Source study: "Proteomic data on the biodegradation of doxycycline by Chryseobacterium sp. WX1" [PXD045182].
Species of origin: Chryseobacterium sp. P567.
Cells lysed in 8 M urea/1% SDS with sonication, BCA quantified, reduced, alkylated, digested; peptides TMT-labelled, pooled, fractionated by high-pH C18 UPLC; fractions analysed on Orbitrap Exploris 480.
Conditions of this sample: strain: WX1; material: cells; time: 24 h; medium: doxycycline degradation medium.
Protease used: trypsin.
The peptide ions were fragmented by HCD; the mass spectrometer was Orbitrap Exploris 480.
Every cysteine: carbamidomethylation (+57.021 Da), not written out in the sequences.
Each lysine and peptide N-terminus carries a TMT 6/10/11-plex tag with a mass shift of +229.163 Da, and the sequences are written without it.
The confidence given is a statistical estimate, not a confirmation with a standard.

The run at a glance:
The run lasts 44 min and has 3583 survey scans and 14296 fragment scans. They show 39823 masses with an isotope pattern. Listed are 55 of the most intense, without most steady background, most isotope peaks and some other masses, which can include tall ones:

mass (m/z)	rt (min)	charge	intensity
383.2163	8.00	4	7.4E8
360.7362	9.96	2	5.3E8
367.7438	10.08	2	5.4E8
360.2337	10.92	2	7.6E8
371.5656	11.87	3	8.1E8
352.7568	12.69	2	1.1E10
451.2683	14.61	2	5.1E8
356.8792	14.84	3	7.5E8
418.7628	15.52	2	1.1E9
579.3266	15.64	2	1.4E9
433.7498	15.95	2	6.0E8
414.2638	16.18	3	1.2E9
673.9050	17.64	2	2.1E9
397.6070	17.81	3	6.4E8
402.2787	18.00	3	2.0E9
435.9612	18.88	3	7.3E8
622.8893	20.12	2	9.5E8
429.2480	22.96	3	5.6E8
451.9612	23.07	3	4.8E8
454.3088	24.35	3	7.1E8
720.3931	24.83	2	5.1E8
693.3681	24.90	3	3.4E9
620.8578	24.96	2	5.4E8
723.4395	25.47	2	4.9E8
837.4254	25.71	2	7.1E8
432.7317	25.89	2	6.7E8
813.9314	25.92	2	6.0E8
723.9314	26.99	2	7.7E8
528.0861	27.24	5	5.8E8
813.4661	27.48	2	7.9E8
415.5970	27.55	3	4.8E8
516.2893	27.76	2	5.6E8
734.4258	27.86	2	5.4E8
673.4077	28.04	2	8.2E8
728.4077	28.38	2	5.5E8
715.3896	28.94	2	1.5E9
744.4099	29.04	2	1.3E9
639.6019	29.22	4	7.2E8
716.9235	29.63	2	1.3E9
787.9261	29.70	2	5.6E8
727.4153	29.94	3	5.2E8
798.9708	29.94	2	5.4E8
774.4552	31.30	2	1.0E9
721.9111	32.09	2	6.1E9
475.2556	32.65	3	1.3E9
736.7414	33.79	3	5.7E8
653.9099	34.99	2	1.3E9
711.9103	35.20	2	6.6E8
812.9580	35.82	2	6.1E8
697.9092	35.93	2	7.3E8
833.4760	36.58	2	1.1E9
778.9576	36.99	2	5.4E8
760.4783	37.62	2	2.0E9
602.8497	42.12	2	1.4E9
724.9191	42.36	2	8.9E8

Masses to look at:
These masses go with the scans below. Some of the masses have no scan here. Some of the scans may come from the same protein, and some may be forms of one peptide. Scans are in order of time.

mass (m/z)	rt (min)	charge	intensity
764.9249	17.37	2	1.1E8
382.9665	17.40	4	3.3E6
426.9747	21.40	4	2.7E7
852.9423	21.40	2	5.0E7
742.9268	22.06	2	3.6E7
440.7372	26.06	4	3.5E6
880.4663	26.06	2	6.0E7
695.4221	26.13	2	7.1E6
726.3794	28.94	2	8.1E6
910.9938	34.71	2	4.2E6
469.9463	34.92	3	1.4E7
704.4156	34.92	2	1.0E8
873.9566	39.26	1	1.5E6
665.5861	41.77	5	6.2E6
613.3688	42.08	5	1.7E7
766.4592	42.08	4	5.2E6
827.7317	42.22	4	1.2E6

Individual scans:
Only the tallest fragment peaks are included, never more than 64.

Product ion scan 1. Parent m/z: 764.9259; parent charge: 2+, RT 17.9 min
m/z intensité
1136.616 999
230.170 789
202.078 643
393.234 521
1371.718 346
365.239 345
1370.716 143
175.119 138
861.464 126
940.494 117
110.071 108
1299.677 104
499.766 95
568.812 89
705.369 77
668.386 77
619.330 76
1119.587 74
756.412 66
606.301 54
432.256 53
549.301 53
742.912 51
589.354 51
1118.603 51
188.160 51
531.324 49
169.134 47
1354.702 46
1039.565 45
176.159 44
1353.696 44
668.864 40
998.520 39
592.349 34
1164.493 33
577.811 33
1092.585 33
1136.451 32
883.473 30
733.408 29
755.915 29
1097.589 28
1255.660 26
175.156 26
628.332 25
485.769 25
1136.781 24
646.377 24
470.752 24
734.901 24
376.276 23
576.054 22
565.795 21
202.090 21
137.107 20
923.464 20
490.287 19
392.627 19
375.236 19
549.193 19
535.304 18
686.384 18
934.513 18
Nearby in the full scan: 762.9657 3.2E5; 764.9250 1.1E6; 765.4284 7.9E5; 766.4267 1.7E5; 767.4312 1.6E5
Rank 1: YPVGSQHVGTVR
Confidence: very strong, 99%
Runners-up: none found
Source protein: Small ribosomal subunit protein bS1 (AOB46_04880, A0A0N1KSP9, Chryseobacterium indologenes)
Identified fragments:
* 110.071 = H immonium
* 175.119 = y1
* 230.170 = tag ion
* 365.239 = a1
* 375.236 = y3
* 393.234 = b1
* 432.256 = y4
* 470.752 = y9^2
* 490.287 = b2
* 499.766 = b7^2
* 531.324 = y5
* 549.301 = b8^2
* 568.812 = y11^2
* 577.811 = b9^2
* 589.354 = b3
* 606.301 = int(PVGSQH)
* 619.330 = b10-H2O^2
* 628.332 = b10^2
* 646.377 = b4
* 668.386 = y6
* 668.864 = b11-H2O^2
* 733.408 = b5
* 755.915 = p-H2O^2
* 756.412 = p-NH3^2
* 861.464 = b6
* 883.473 = y8
* 923.464 = y9-NH3
* 940.494 = y9
* 998.520 = b7
* 1039.565 = y10
* 1097.589 = b8
* 1118.603 = y11-H2O
* 1119.587 = y11-NH3
* 1136.616 = y11
* 1255.660 = b10

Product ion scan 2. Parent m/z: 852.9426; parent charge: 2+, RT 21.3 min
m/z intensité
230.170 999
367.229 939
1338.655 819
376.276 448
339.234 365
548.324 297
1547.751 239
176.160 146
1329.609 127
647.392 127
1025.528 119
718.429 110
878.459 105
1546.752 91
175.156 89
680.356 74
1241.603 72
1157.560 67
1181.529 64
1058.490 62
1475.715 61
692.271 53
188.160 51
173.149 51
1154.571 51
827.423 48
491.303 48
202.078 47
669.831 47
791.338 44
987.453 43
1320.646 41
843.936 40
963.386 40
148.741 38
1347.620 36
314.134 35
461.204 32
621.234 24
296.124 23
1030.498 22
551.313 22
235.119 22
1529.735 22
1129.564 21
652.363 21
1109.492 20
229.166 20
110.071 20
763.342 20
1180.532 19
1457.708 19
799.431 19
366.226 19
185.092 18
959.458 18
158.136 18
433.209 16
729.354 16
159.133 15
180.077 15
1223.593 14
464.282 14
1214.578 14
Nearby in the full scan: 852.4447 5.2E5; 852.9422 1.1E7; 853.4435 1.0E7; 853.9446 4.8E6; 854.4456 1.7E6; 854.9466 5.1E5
Rank 1: HPSEFCAVGDK
Confidence: very strong, 99%
Runners-up: none found
Source protein: Small ribosomal subunit protein bS1 (AOB46_04880, A0A0N1KSP9, Chryseobacterium indologenes)
Identified fragments:
* 110.071 = H immonium
* 185.092 = int(PS)
* 230.170 = tag ion
* 296.124 = int(PSE-H2O)
* 314.134 = int(PSE)
* 339.234 = a1
* 367.229 = b1
* 376.276 = y1
* 461.204 = int(PSEF)
* 464.282 = b2
* 491.303 = y2
* 548.324 = y3
* 551.313 = b3
* 621.234 = int(PSEFC)
* 647.392 = y4
* 652.363 = a4
* 669.831 = y10^2
* 680.356 = b4
* 692.271 = int(PSEFCA)
* 718.429 = y5
* 799.431 = a5
* 827.423 = b5
* 843.936 = p-H2O^2
* 878.459 = y6
* 959.458 = a6
* 987.453 = b6
* 1025.528 = y7
* 1030.498 = a7
* 1058.490 = b7
* 1129.564 = a8
* 1154.571 = y8
* 1157.560 = b8
* 1214.578 = b9
* 1223.593 = y9-H2O
* 1241.603 = y9
* 1320.646 = y10-H2O
* 1329.609 = b10
* 1338.655 = y10

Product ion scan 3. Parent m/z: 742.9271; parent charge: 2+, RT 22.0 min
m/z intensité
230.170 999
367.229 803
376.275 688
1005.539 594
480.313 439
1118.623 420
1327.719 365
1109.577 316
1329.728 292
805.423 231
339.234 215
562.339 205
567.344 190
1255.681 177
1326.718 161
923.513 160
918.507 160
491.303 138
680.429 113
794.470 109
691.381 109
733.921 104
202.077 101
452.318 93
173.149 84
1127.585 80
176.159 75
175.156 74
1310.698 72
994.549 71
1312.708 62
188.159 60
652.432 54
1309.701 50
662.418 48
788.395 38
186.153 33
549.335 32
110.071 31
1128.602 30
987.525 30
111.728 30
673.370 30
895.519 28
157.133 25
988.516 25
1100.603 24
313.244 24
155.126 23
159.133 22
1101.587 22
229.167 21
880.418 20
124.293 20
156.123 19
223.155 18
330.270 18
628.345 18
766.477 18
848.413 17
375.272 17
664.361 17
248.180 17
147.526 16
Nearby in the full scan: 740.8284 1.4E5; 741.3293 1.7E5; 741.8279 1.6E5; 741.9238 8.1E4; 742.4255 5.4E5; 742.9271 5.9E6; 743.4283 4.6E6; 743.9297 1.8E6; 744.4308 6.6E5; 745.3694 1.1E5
Rank 1: HISLNEADK
Confidence: very strong, 99%
Runners-up: none found
Source protein: glycine dehydrogenase (aminomethyl-transferring) (gcvP, A0A411DL98, Chryseobacterium indologenes)
Identified fragments:
* 110.071 = H immonium
* 230.170 = tag ion
* 339.234 = a1
* 367.229 = b1
* 376.275 = y1
* 452.318 = a2
* 480.313 = b2
* 491.303 = y2
* 549.335 = b3-H2O
* 562.339 = y3
* 567.344 = b3
* 652.432 = a4
* 662.418 = b4-H2O
* 673.370 = y4-H2O
* 680.429 = b4
* 691.381 = y4
* 733.921 = p-H2O^2
* 766.477 = a5
* 788.395 = y5-NH3
* 794.470 = b5
* 805.423 = y5
* 895.519 = a6
* 918.507 = y6
* 923.513 = b6
* 987.525 = y7-H2O
* 988.516 = y7-NH3
* 994.549 = b7
* 1005.539 = y7
* 1100.603 = y8-H2O
* 1101.587 = y8-NH3
* 1109.577 = b8
* 1118.623 = y8

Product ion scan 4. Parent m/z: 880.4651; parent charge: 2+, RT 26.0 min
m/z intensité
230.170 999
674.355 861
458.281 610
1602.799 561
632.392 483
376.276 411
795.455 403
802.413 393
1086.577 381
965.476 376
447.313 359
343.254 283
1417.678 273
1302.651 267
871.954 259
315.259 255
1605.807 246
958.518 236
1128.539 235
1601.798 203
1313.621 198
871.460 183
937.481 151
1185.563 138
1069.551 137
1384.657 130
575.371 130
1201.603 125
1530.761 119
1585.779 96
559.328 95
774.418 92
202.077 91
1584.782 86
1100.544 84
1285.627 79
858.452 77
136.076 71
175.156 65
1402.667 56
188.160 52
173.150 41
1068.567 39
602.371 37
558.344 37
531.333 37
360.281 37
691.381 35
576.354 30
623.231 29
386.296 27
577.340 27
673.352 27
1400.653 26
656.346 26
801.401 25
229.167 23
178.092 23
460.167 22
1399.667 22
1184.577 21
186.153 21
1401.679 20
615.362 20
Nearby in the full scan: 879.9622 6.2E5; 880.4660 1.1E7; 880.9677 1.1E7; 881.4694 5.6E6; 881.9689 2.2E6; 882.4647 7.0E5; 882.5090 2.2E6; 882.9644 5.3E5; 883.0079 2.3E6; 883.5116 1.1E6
Rank 1: IDTDQYYGQAK
Confidence: very strong, 99%
Runners-up: none found
Source protein: Peptidylprolyl isomerase (EU348_16520, A0A411DQT4, Chryseobacterium indologenes)
Identified fragments:
* 136.076 = Y immonium
* 230.170 = tag ion
* 315.259 = a1
* 343.254 = b1
* 376.276 = y1
* 447.313 = y2
* 458.281 = b2
* 460.167 = int(DTDQ)
* 531.333 = a3
* 558.344 = y3-NH3
* 559.328 = b3
* 575.371 = y3
* 615.362 = y4-NH3
* 632.392 = y4
* 656.346 = b4-H2O
* 674.355 = b4
* 774.418 = a5
* 795.455 = y5
* 802.413 = b5
* 871.460 = p-H2O^2
* 871.954 = p-NH3^2
* 937.481 = a6
* 958.518 = y6
* 965.476 = b6
* 1069.551 = y7-NH3
* 1086.577 = y7
* 1100.544 = a7
* 1128.539 = b7
* 1184.577 = y8-NH3
* 1185.563 = b8
* 1201.603 = y8
* 1285.627 = y9-NH3
* 1302.651 = y9
* 1313.621 = b9
* 1384.657 = b10
* 1399.667 = y10-H2O
* 1400.653 = y10-NH3
* 1417.678 = y10

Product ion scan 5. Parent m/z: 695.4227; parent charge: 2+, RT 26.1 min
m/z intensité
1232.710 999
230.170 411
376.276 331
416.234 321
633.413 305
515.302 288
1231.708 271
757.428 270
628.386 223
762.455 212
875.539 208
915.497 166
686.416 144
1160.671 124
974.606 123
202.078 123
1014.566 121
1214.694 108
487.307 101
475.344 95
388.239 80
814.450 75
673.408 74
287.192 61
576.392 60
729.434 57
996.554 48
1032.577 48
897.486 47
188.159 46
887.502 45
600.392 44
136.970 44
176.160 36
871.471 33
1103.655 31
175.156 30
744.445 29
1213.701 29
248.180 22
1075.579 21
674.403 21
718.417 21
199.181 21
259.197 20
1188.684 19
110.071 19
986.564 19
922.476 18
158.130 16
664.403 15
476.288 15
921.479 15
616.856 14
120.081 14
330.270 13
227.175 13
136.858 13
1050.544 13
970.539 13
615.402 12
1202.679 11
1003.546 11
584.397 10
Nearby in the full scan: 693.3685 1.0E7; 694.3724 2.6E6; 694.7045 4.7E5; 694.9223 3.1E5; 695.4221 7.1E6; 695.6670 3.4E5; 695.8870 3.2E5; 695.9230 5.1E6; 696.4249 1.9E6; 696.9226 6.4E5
Rank 1: GQ(deam)VLEGTVK
Confidence: very strong, 99%
Runners-up: none found
Source protein: Small ribosomal subunit protein bS1 (AOB46_04880, A0A0N1KSP9, Chryseobacterium indologenes)
Identified fragments:
* 230.170 = tag ion
* 259.197 = a1
* 287.192 = b1
* 376.276 = y1
* 388.239 = a2
* 416.234 = b2
* 475.344 = y2
* 487.307 = a3
* 515.302 = b3
* 576.392 = y3
* 600.392 = a4
* 615.402 = y4-H2O
* 628.386 = b4
* 633.413 = y4
* 686.416 = p-H2O^2
* 729.434 = a5
* 744.445 = y5-H2O
* 757.428 = b5
* 762.455 = y5
* 814.450 = b6
* 875.539 = y6
* 887.502 = a7
* 897.486 = b7-H2O
* 915.497 = b7
* 974.606 = y7
* 986.564 = a8
* 996.554 = b8-H2O
* 1014.566 = b8
* 1103.655 = y8

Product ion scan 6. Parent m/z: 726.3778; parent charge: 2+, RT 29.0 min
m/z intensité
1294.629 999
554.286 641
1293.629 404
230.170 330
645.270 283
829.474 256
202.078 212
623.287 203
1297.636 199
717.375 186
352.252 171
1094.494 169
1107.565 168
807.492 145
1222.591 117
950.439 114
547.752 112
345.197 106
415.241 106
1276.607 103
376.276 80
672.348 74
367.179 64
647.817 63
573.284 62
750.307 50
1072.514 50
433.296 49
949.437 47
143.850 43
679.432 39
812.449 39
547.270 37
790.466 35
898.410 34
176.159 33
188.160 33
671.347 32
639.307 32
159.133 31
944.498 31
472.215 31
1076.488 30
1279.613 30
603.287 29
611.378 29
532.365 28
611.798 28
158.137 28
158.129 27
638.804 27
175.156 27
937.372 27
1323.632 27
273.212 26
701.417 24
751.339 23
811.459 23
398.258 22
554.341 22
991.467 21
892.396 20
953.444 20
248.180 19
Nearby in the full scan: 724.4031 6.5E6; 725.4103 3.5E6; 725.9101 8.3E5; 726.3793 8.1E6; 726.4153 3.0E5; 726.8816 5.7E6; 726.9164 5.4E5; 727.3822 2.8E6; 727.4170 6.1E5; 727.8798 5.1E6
Rank 1: no confident match

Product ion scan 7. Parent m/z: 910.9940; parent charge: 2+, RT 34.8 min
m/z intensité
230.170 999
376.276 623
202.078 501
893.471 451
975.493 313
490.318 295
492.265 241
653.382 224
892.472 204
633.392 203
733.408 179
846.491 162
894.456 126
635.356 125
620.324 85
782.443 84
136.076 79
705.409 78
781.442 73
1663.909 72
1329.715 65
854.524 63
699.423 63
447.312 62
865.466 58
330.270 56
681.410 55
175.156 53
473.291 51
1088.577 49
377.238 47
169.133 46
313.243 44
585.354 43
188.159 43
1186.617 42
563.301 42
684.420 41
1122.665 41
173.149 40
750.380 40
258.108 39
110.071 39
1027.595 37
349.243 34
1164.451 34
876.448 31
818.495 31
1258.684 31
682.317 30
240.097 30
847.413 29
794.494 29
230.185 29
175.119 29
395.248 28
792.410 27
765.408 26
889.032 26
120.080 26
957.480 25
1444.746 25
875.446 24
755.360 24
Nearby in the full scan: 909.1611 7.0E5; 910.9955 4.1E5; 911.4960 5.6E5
Rank 1: FN(deam)AGIIPGADGSDK
Confidence: very strong, 99%
Runners-up: none found
Source protein: Peptidylprolyl isomerase (EU348_16520, A0A411DQT4, Chryseobacterium indologenes)
Identified fragments:
* 120.080 = F immonium
* 230.170 = tag ion
* 349.243 = a1
* 376.276 = y1
* 377.238 = b1
* 473.291 = y2-H2O
* 492.265 = b2
* 563.301 = b3
* 620.324 = b4
* 635.356 = y4
* 705.409 = a5
* 733.408 = b5
* 750.380 = y5
* 818.495 = a6
* 846.491 = b6
* 957.480 = y8-H2O
* 975.493 = y8
* 1088.577 = y9
* 1258.684 = y11
* 1329.715 = y12
* 1444.746 = y13

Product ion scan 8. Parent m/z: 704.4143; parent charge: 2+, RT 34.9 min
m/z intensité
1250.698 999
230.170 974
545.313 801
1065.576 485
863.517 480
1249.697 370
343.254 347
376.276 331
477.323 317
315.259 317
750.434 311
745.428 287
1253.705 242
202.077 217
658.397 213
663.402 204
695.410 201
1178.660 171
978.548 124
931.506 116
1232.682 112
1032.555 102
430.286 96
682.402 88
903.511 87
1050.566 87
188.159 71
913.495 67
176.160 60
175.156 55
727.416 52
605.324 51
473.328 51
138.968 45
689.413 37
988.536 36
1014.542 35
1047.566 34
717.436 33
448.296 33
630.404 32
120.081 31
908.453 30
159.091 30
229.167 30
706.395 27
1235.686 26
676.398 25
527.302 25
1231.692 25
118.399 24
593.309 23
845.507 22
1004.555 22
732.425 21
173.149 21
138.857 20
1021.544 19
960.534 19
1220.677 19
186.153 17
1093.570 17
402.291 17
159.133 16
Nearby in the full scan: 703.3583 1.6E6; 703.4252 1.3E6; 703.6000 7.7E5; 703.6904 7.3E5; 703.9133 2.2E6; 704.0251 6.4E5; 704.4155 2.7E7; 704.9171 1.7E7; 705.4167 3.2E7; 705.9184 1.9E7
Rank 1: ISDLSWTK
Confidence: very strong, 99%
Runners-up: none found
Source protein: Small ribosomal subunit protein bS1 (AOB46_04880, A0A0N1KSP9, Chryseobacterium indologenes)
Identified fragments:
* 159.091 = W immonium
* 230.170 = tag ion
* 315.259 = a1
* 343.254 = b1
* 376.276 = y1
* 402.291 = a2
* 430.286 = b2
* 477.323 = y2
* 527.302 = b3-H2O
* 545.313 = b3
* 630.404 = a4
* 658.397 = b4
* 663.402 = y3
* 695.410 = p-H2O^2
* 717.436 = a5
* 727.416 = b5-H2O
* 732.425 = y4-H2O
* 745.428 = b5
* 750.434 = y4
* 845.507 = y5-H2O
* 863.517 = y5
* 903.511 = a6
* 913.495 = b6-H2O
* 931.506 = b6
* 960.534 = y6-H2O
* 978.548 = y6
* 1004.555 = a7
* 1014.542 = b7-H2O
* 1032.555 = b7
* 1047.566 = y7-H2O
* 1065.576 = y7

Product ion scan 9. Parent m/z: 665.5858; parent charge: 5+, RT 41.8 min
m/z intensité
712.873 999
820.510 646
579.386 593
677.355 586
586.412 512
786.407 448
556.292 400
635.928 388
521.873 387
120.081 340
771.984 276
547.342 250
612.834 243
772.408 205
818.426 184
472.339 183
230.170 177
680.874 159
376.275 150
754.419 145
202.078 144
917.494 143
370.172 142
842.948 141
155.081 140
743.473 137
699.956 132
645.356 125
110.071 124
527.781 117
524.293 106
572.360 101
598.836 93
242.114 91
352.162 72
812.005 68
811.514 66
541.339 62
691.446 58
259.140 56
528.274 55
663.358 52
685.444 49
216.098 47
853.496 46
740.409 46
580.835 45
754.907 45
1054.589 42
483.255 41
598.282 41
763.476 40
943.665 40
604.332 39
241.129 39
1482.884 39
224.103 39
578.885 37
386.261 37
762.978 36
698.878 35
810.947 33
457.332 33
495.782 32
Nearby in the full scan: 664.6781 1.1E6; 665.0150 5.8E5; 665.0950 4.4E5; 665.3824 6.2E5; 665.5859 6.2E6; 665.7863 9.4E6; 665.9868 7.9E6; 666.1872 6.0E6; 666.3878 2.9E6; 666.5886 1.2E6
Rank 1: GGM(ox)IVDVHGIEAFLPGSQIDVKPIK
Confidence: very strong, 99%
Runners-up: none found
Source protein: Small ribosomal subunit protein bS1 (AOB46_04880, A0A0N1KSP9, Chryseobacterium indologenes)
Identified fragments:
* 110.071 = H immonium
* 120.081 = F immonium
* 155.081 = int(PG)
* 216.098 = int(SQ)
* 224.103 = int(PGS-H2O)
* 230.170 = tag ion
* 242.114 = int(PGS)
* 352.162 = int(DVH)
* 370.172 = int(PGSQ)
* 376.275 = y1
* 457.332 = int(VK)
* 472.339 = y4^2
* 483.255 = int(PGSQI)
* 521.873 = y5^2
* 527.781 = b8^2
* 547.342 = y11^3
* 556.292 = b9^2
* 572.360 = int(DVK)
* 579.386 = y6^2
* 586.412 = y3
* 598.282 = int(PGSQID)
* 604.332 = b4
* 612.834 = b10^2
* 635.928 = y7^2
* 677.355 = b11^2
* 685.444 = int(IDVK)
* 691.446 = y8-NH3^2
* 699.956 = y8^2
* 712.873 = b12^2
* 743.473 = y9^2
* 762.978 = y10-H2O^2
* 763.476 = y10-NH3^2
* 771.984 = y10^2
* 786.407 = b13^2
* 818.426 = b6
* 820.510 = y11^2
* 842.948 = b14^2
* 853.496 = b7-CH4SO
* 917.494 = b7
* 943.665 = y4

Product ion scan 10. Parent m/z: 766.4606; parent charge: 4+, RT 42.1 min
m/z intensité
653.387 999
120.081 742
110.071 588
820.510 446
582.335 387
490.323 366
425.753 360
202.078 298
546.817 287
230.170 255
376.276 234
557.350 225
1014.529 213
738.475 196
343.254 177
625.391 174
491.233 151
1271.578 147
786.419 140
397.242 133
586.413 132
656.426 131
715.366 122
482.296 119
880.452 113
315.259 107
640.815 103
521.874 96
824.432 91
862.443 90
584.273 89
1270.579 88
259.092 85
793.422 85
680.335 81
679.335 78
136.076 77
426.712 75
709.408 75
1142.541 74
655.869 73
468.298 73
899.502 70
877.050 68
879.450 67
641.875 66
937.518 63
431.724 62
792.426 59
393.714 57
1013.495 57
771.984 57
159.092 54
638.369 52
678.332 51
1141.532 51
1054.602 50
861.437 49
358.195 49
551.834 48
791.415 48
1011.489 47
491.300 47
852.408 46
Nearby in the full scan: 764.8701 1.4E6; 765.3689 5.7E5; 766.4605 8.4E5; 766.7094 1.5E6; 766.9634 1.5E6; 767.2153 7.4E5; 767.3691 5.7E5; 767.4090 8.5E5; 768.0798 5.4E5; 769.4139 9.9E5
Compared with scan 9, the neutral mass is about 261.08 Da lighter. Shared peaks include that scan's y1, y3, y5^2, y10^2 and y11^2. Moved by the same mass, divided by the ion's charge: scan 9's b4 to 343.254 (b1 here), b6 to 557.350 (b3 here), b8^2 to 397.242 (b5^2 here), b9^2 to 425.753 (b6^2 here), b10^2 to 482.296 (b7^2 here).
Rank 1: IVDVHGIEAFLPGSQIDVKPIK
Confidence: very strong, 99%
Runners-up: none found
Source protein: Small ribosomal subunit protein bS1 (AOB46_04880, A0A0N1KSP9, Chryseobacterium indologenes)
Identified fragments:
* 110.071 = H immonium
* 120.081 = F immonium
* 230.170 = tag ion
* 315.259 = a1
* 343.254 = b1
* 376.276 = y1
* 397.242 = b5^2
* 425.753 = b6^2
* 482.296 = b7^2
* 521.874 = y5^2
* 546.817 = b8^2
* 557.350 = b3
* 582.335 = b9^2
* 586.413 = y3
* 655.869 = b10^2
* 771.984 = y10^2
* 820.510 = y11^2
* 877.050 = y12^2

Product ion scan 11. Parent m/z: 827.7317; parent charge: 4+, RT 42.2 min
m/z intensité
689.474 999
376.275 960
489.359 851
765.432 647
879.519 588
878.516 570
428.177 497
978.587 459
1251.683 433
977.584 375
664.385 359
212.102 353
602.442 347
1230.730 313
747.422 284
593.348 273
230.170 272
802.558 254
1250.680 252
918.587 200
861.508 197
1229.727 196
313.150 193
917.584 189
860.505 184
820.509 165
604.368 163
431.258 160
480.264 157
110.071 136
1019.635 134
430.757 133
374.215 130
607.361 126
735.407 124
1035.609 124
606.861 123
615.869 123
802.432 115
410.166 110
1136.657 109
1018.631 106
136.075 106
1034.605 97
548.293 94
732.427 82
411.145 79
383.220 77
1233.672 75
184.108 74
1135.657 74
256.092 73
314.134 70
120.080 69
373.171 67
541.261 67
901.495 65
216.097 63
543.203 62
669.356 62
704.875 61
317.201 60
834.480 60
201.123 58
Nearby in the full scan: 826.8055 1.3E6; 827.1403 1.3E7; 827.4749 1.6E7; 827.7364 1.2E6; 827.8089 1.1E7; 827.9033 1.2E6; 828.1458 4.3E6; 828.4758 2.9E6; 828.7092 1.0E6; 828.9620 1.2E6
Compared with scan 9, the neutral mass is about 15.99 Da lighter. Shared peaks include that scan's y1 and y11^2. Shifted by that mass, divided by the ion's charge: scan 9's b6 to 802.432, b7 to 901.495, b9^2 to 548.293, b11^2 to 669.356, b12^2 to 704.875.
Rank 1: GGMIVDVHGIEAFLPGSQIDVKPIK
Confidence: strong, 85%
Runners-up: none of these, very weak, 15%
Source protein: Small ribosomal subunit protein bS1 (AOB46_04880, A0A0N1KSP9, Chryseobacterium indologenes)
Identified fragments:
* 110.071 = H immonium
* 120.080 = F immonium
* 230.170 = tag ion
* 376.275 = y1
* 489.359 = y2
* 548.293 = b9^2
* 669.356 = b11^2
* 704.875 = b12^2
* 802.432 = b6
* 820.509 = y11^2
* 901.495 = b7
* 977.584 = y14-NH3^2

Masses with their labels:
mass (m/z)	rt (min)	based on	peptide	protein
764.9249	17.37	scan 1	YPVGSQHVGTVR	Small ribosomal subunit protein bS1 (A0A0N1KSP9)
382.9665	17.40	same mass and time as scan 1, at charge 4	YPVGSQHVGTVR	Small ribosomal subunit protein bS1 (A0A0N1KSP9)
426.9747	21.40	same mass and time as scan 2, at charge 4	HPSEFCAVGDK	Small ribosomal subunit protein bS1 (A0A0N1KSP9)
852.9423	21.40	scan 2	HPSEFCAVGDK	Small ribosomal subunit protein bS1 (A0A0N1KSP9)
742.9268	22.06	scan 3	HISLNEADK	gcvP
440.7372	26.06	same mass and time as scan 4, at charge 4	IDTDQYYGQAK	Peptidylprolyl isomerase (A0A411DQT4)
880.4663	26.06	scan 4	IDTDQYYGQAK	Peptidylprolyl isomerase (A0A411DQT4)
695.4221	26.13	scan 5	GQ(deam)VLEGTVK	Small ribosomal subunit protein bS1 (A0A0N1KSP9)
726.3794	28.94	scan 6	unknown	-
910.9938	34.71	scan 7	FN(deam)AGIIPGADGSDK	Peptidylprolyl isomerase (A0A411DQT4)
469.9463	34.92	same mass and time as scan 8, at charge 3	ISDLSWTK	Small ribosomal subunit protein bS1 (A0A0N1KSP9)
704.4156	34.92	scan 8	ISDLSWTK	Small ribosomal subunit protein bS1 (A0A0N1KSP9)
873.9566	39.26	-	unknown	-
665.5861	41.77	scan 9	GGM(ox)IVDVHGIEAFLPGSQIDVKPIK	Small ribosomal subunit protein bS1 (A0A0N1KSP9)
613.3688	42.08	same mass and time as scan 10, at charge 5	IVDVHGIEAFLPGSQIDVKPIK	Small ribosomal subunit protein bS1 (A0A0N1KSP9)
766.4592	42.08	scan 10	IVDVHGIEAFLPGSQIDVKPIK	Small ribosomal subunit protein bS1 (A0A0N1KSP9)
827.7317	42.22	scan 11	GGMIVDVHGIEAFLPGSQIDVKPIK	Small ribosomal subunit protein bS1 (A0A0N1KSP9)

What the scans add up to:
- Scans 1, 2, 5, 8, 9, 10 and 11: 6 peptides of Small ribosomal subunit protein bS1 (AOB46_04880, A0A0N1KSP9, Chryseobacterium indologenes). These scans cover residues 149-173, 223-231, 392-403, 424-431 and 435-445 of its 596 residues.
- Scans 4 and 7: 2 peptides of Peptidylprolyl isomerase (EU348_16520, A0A411DQT4, Chryseobacterium indologenes). These scans cover residues 137-147 and 335-348 of its 455 residues.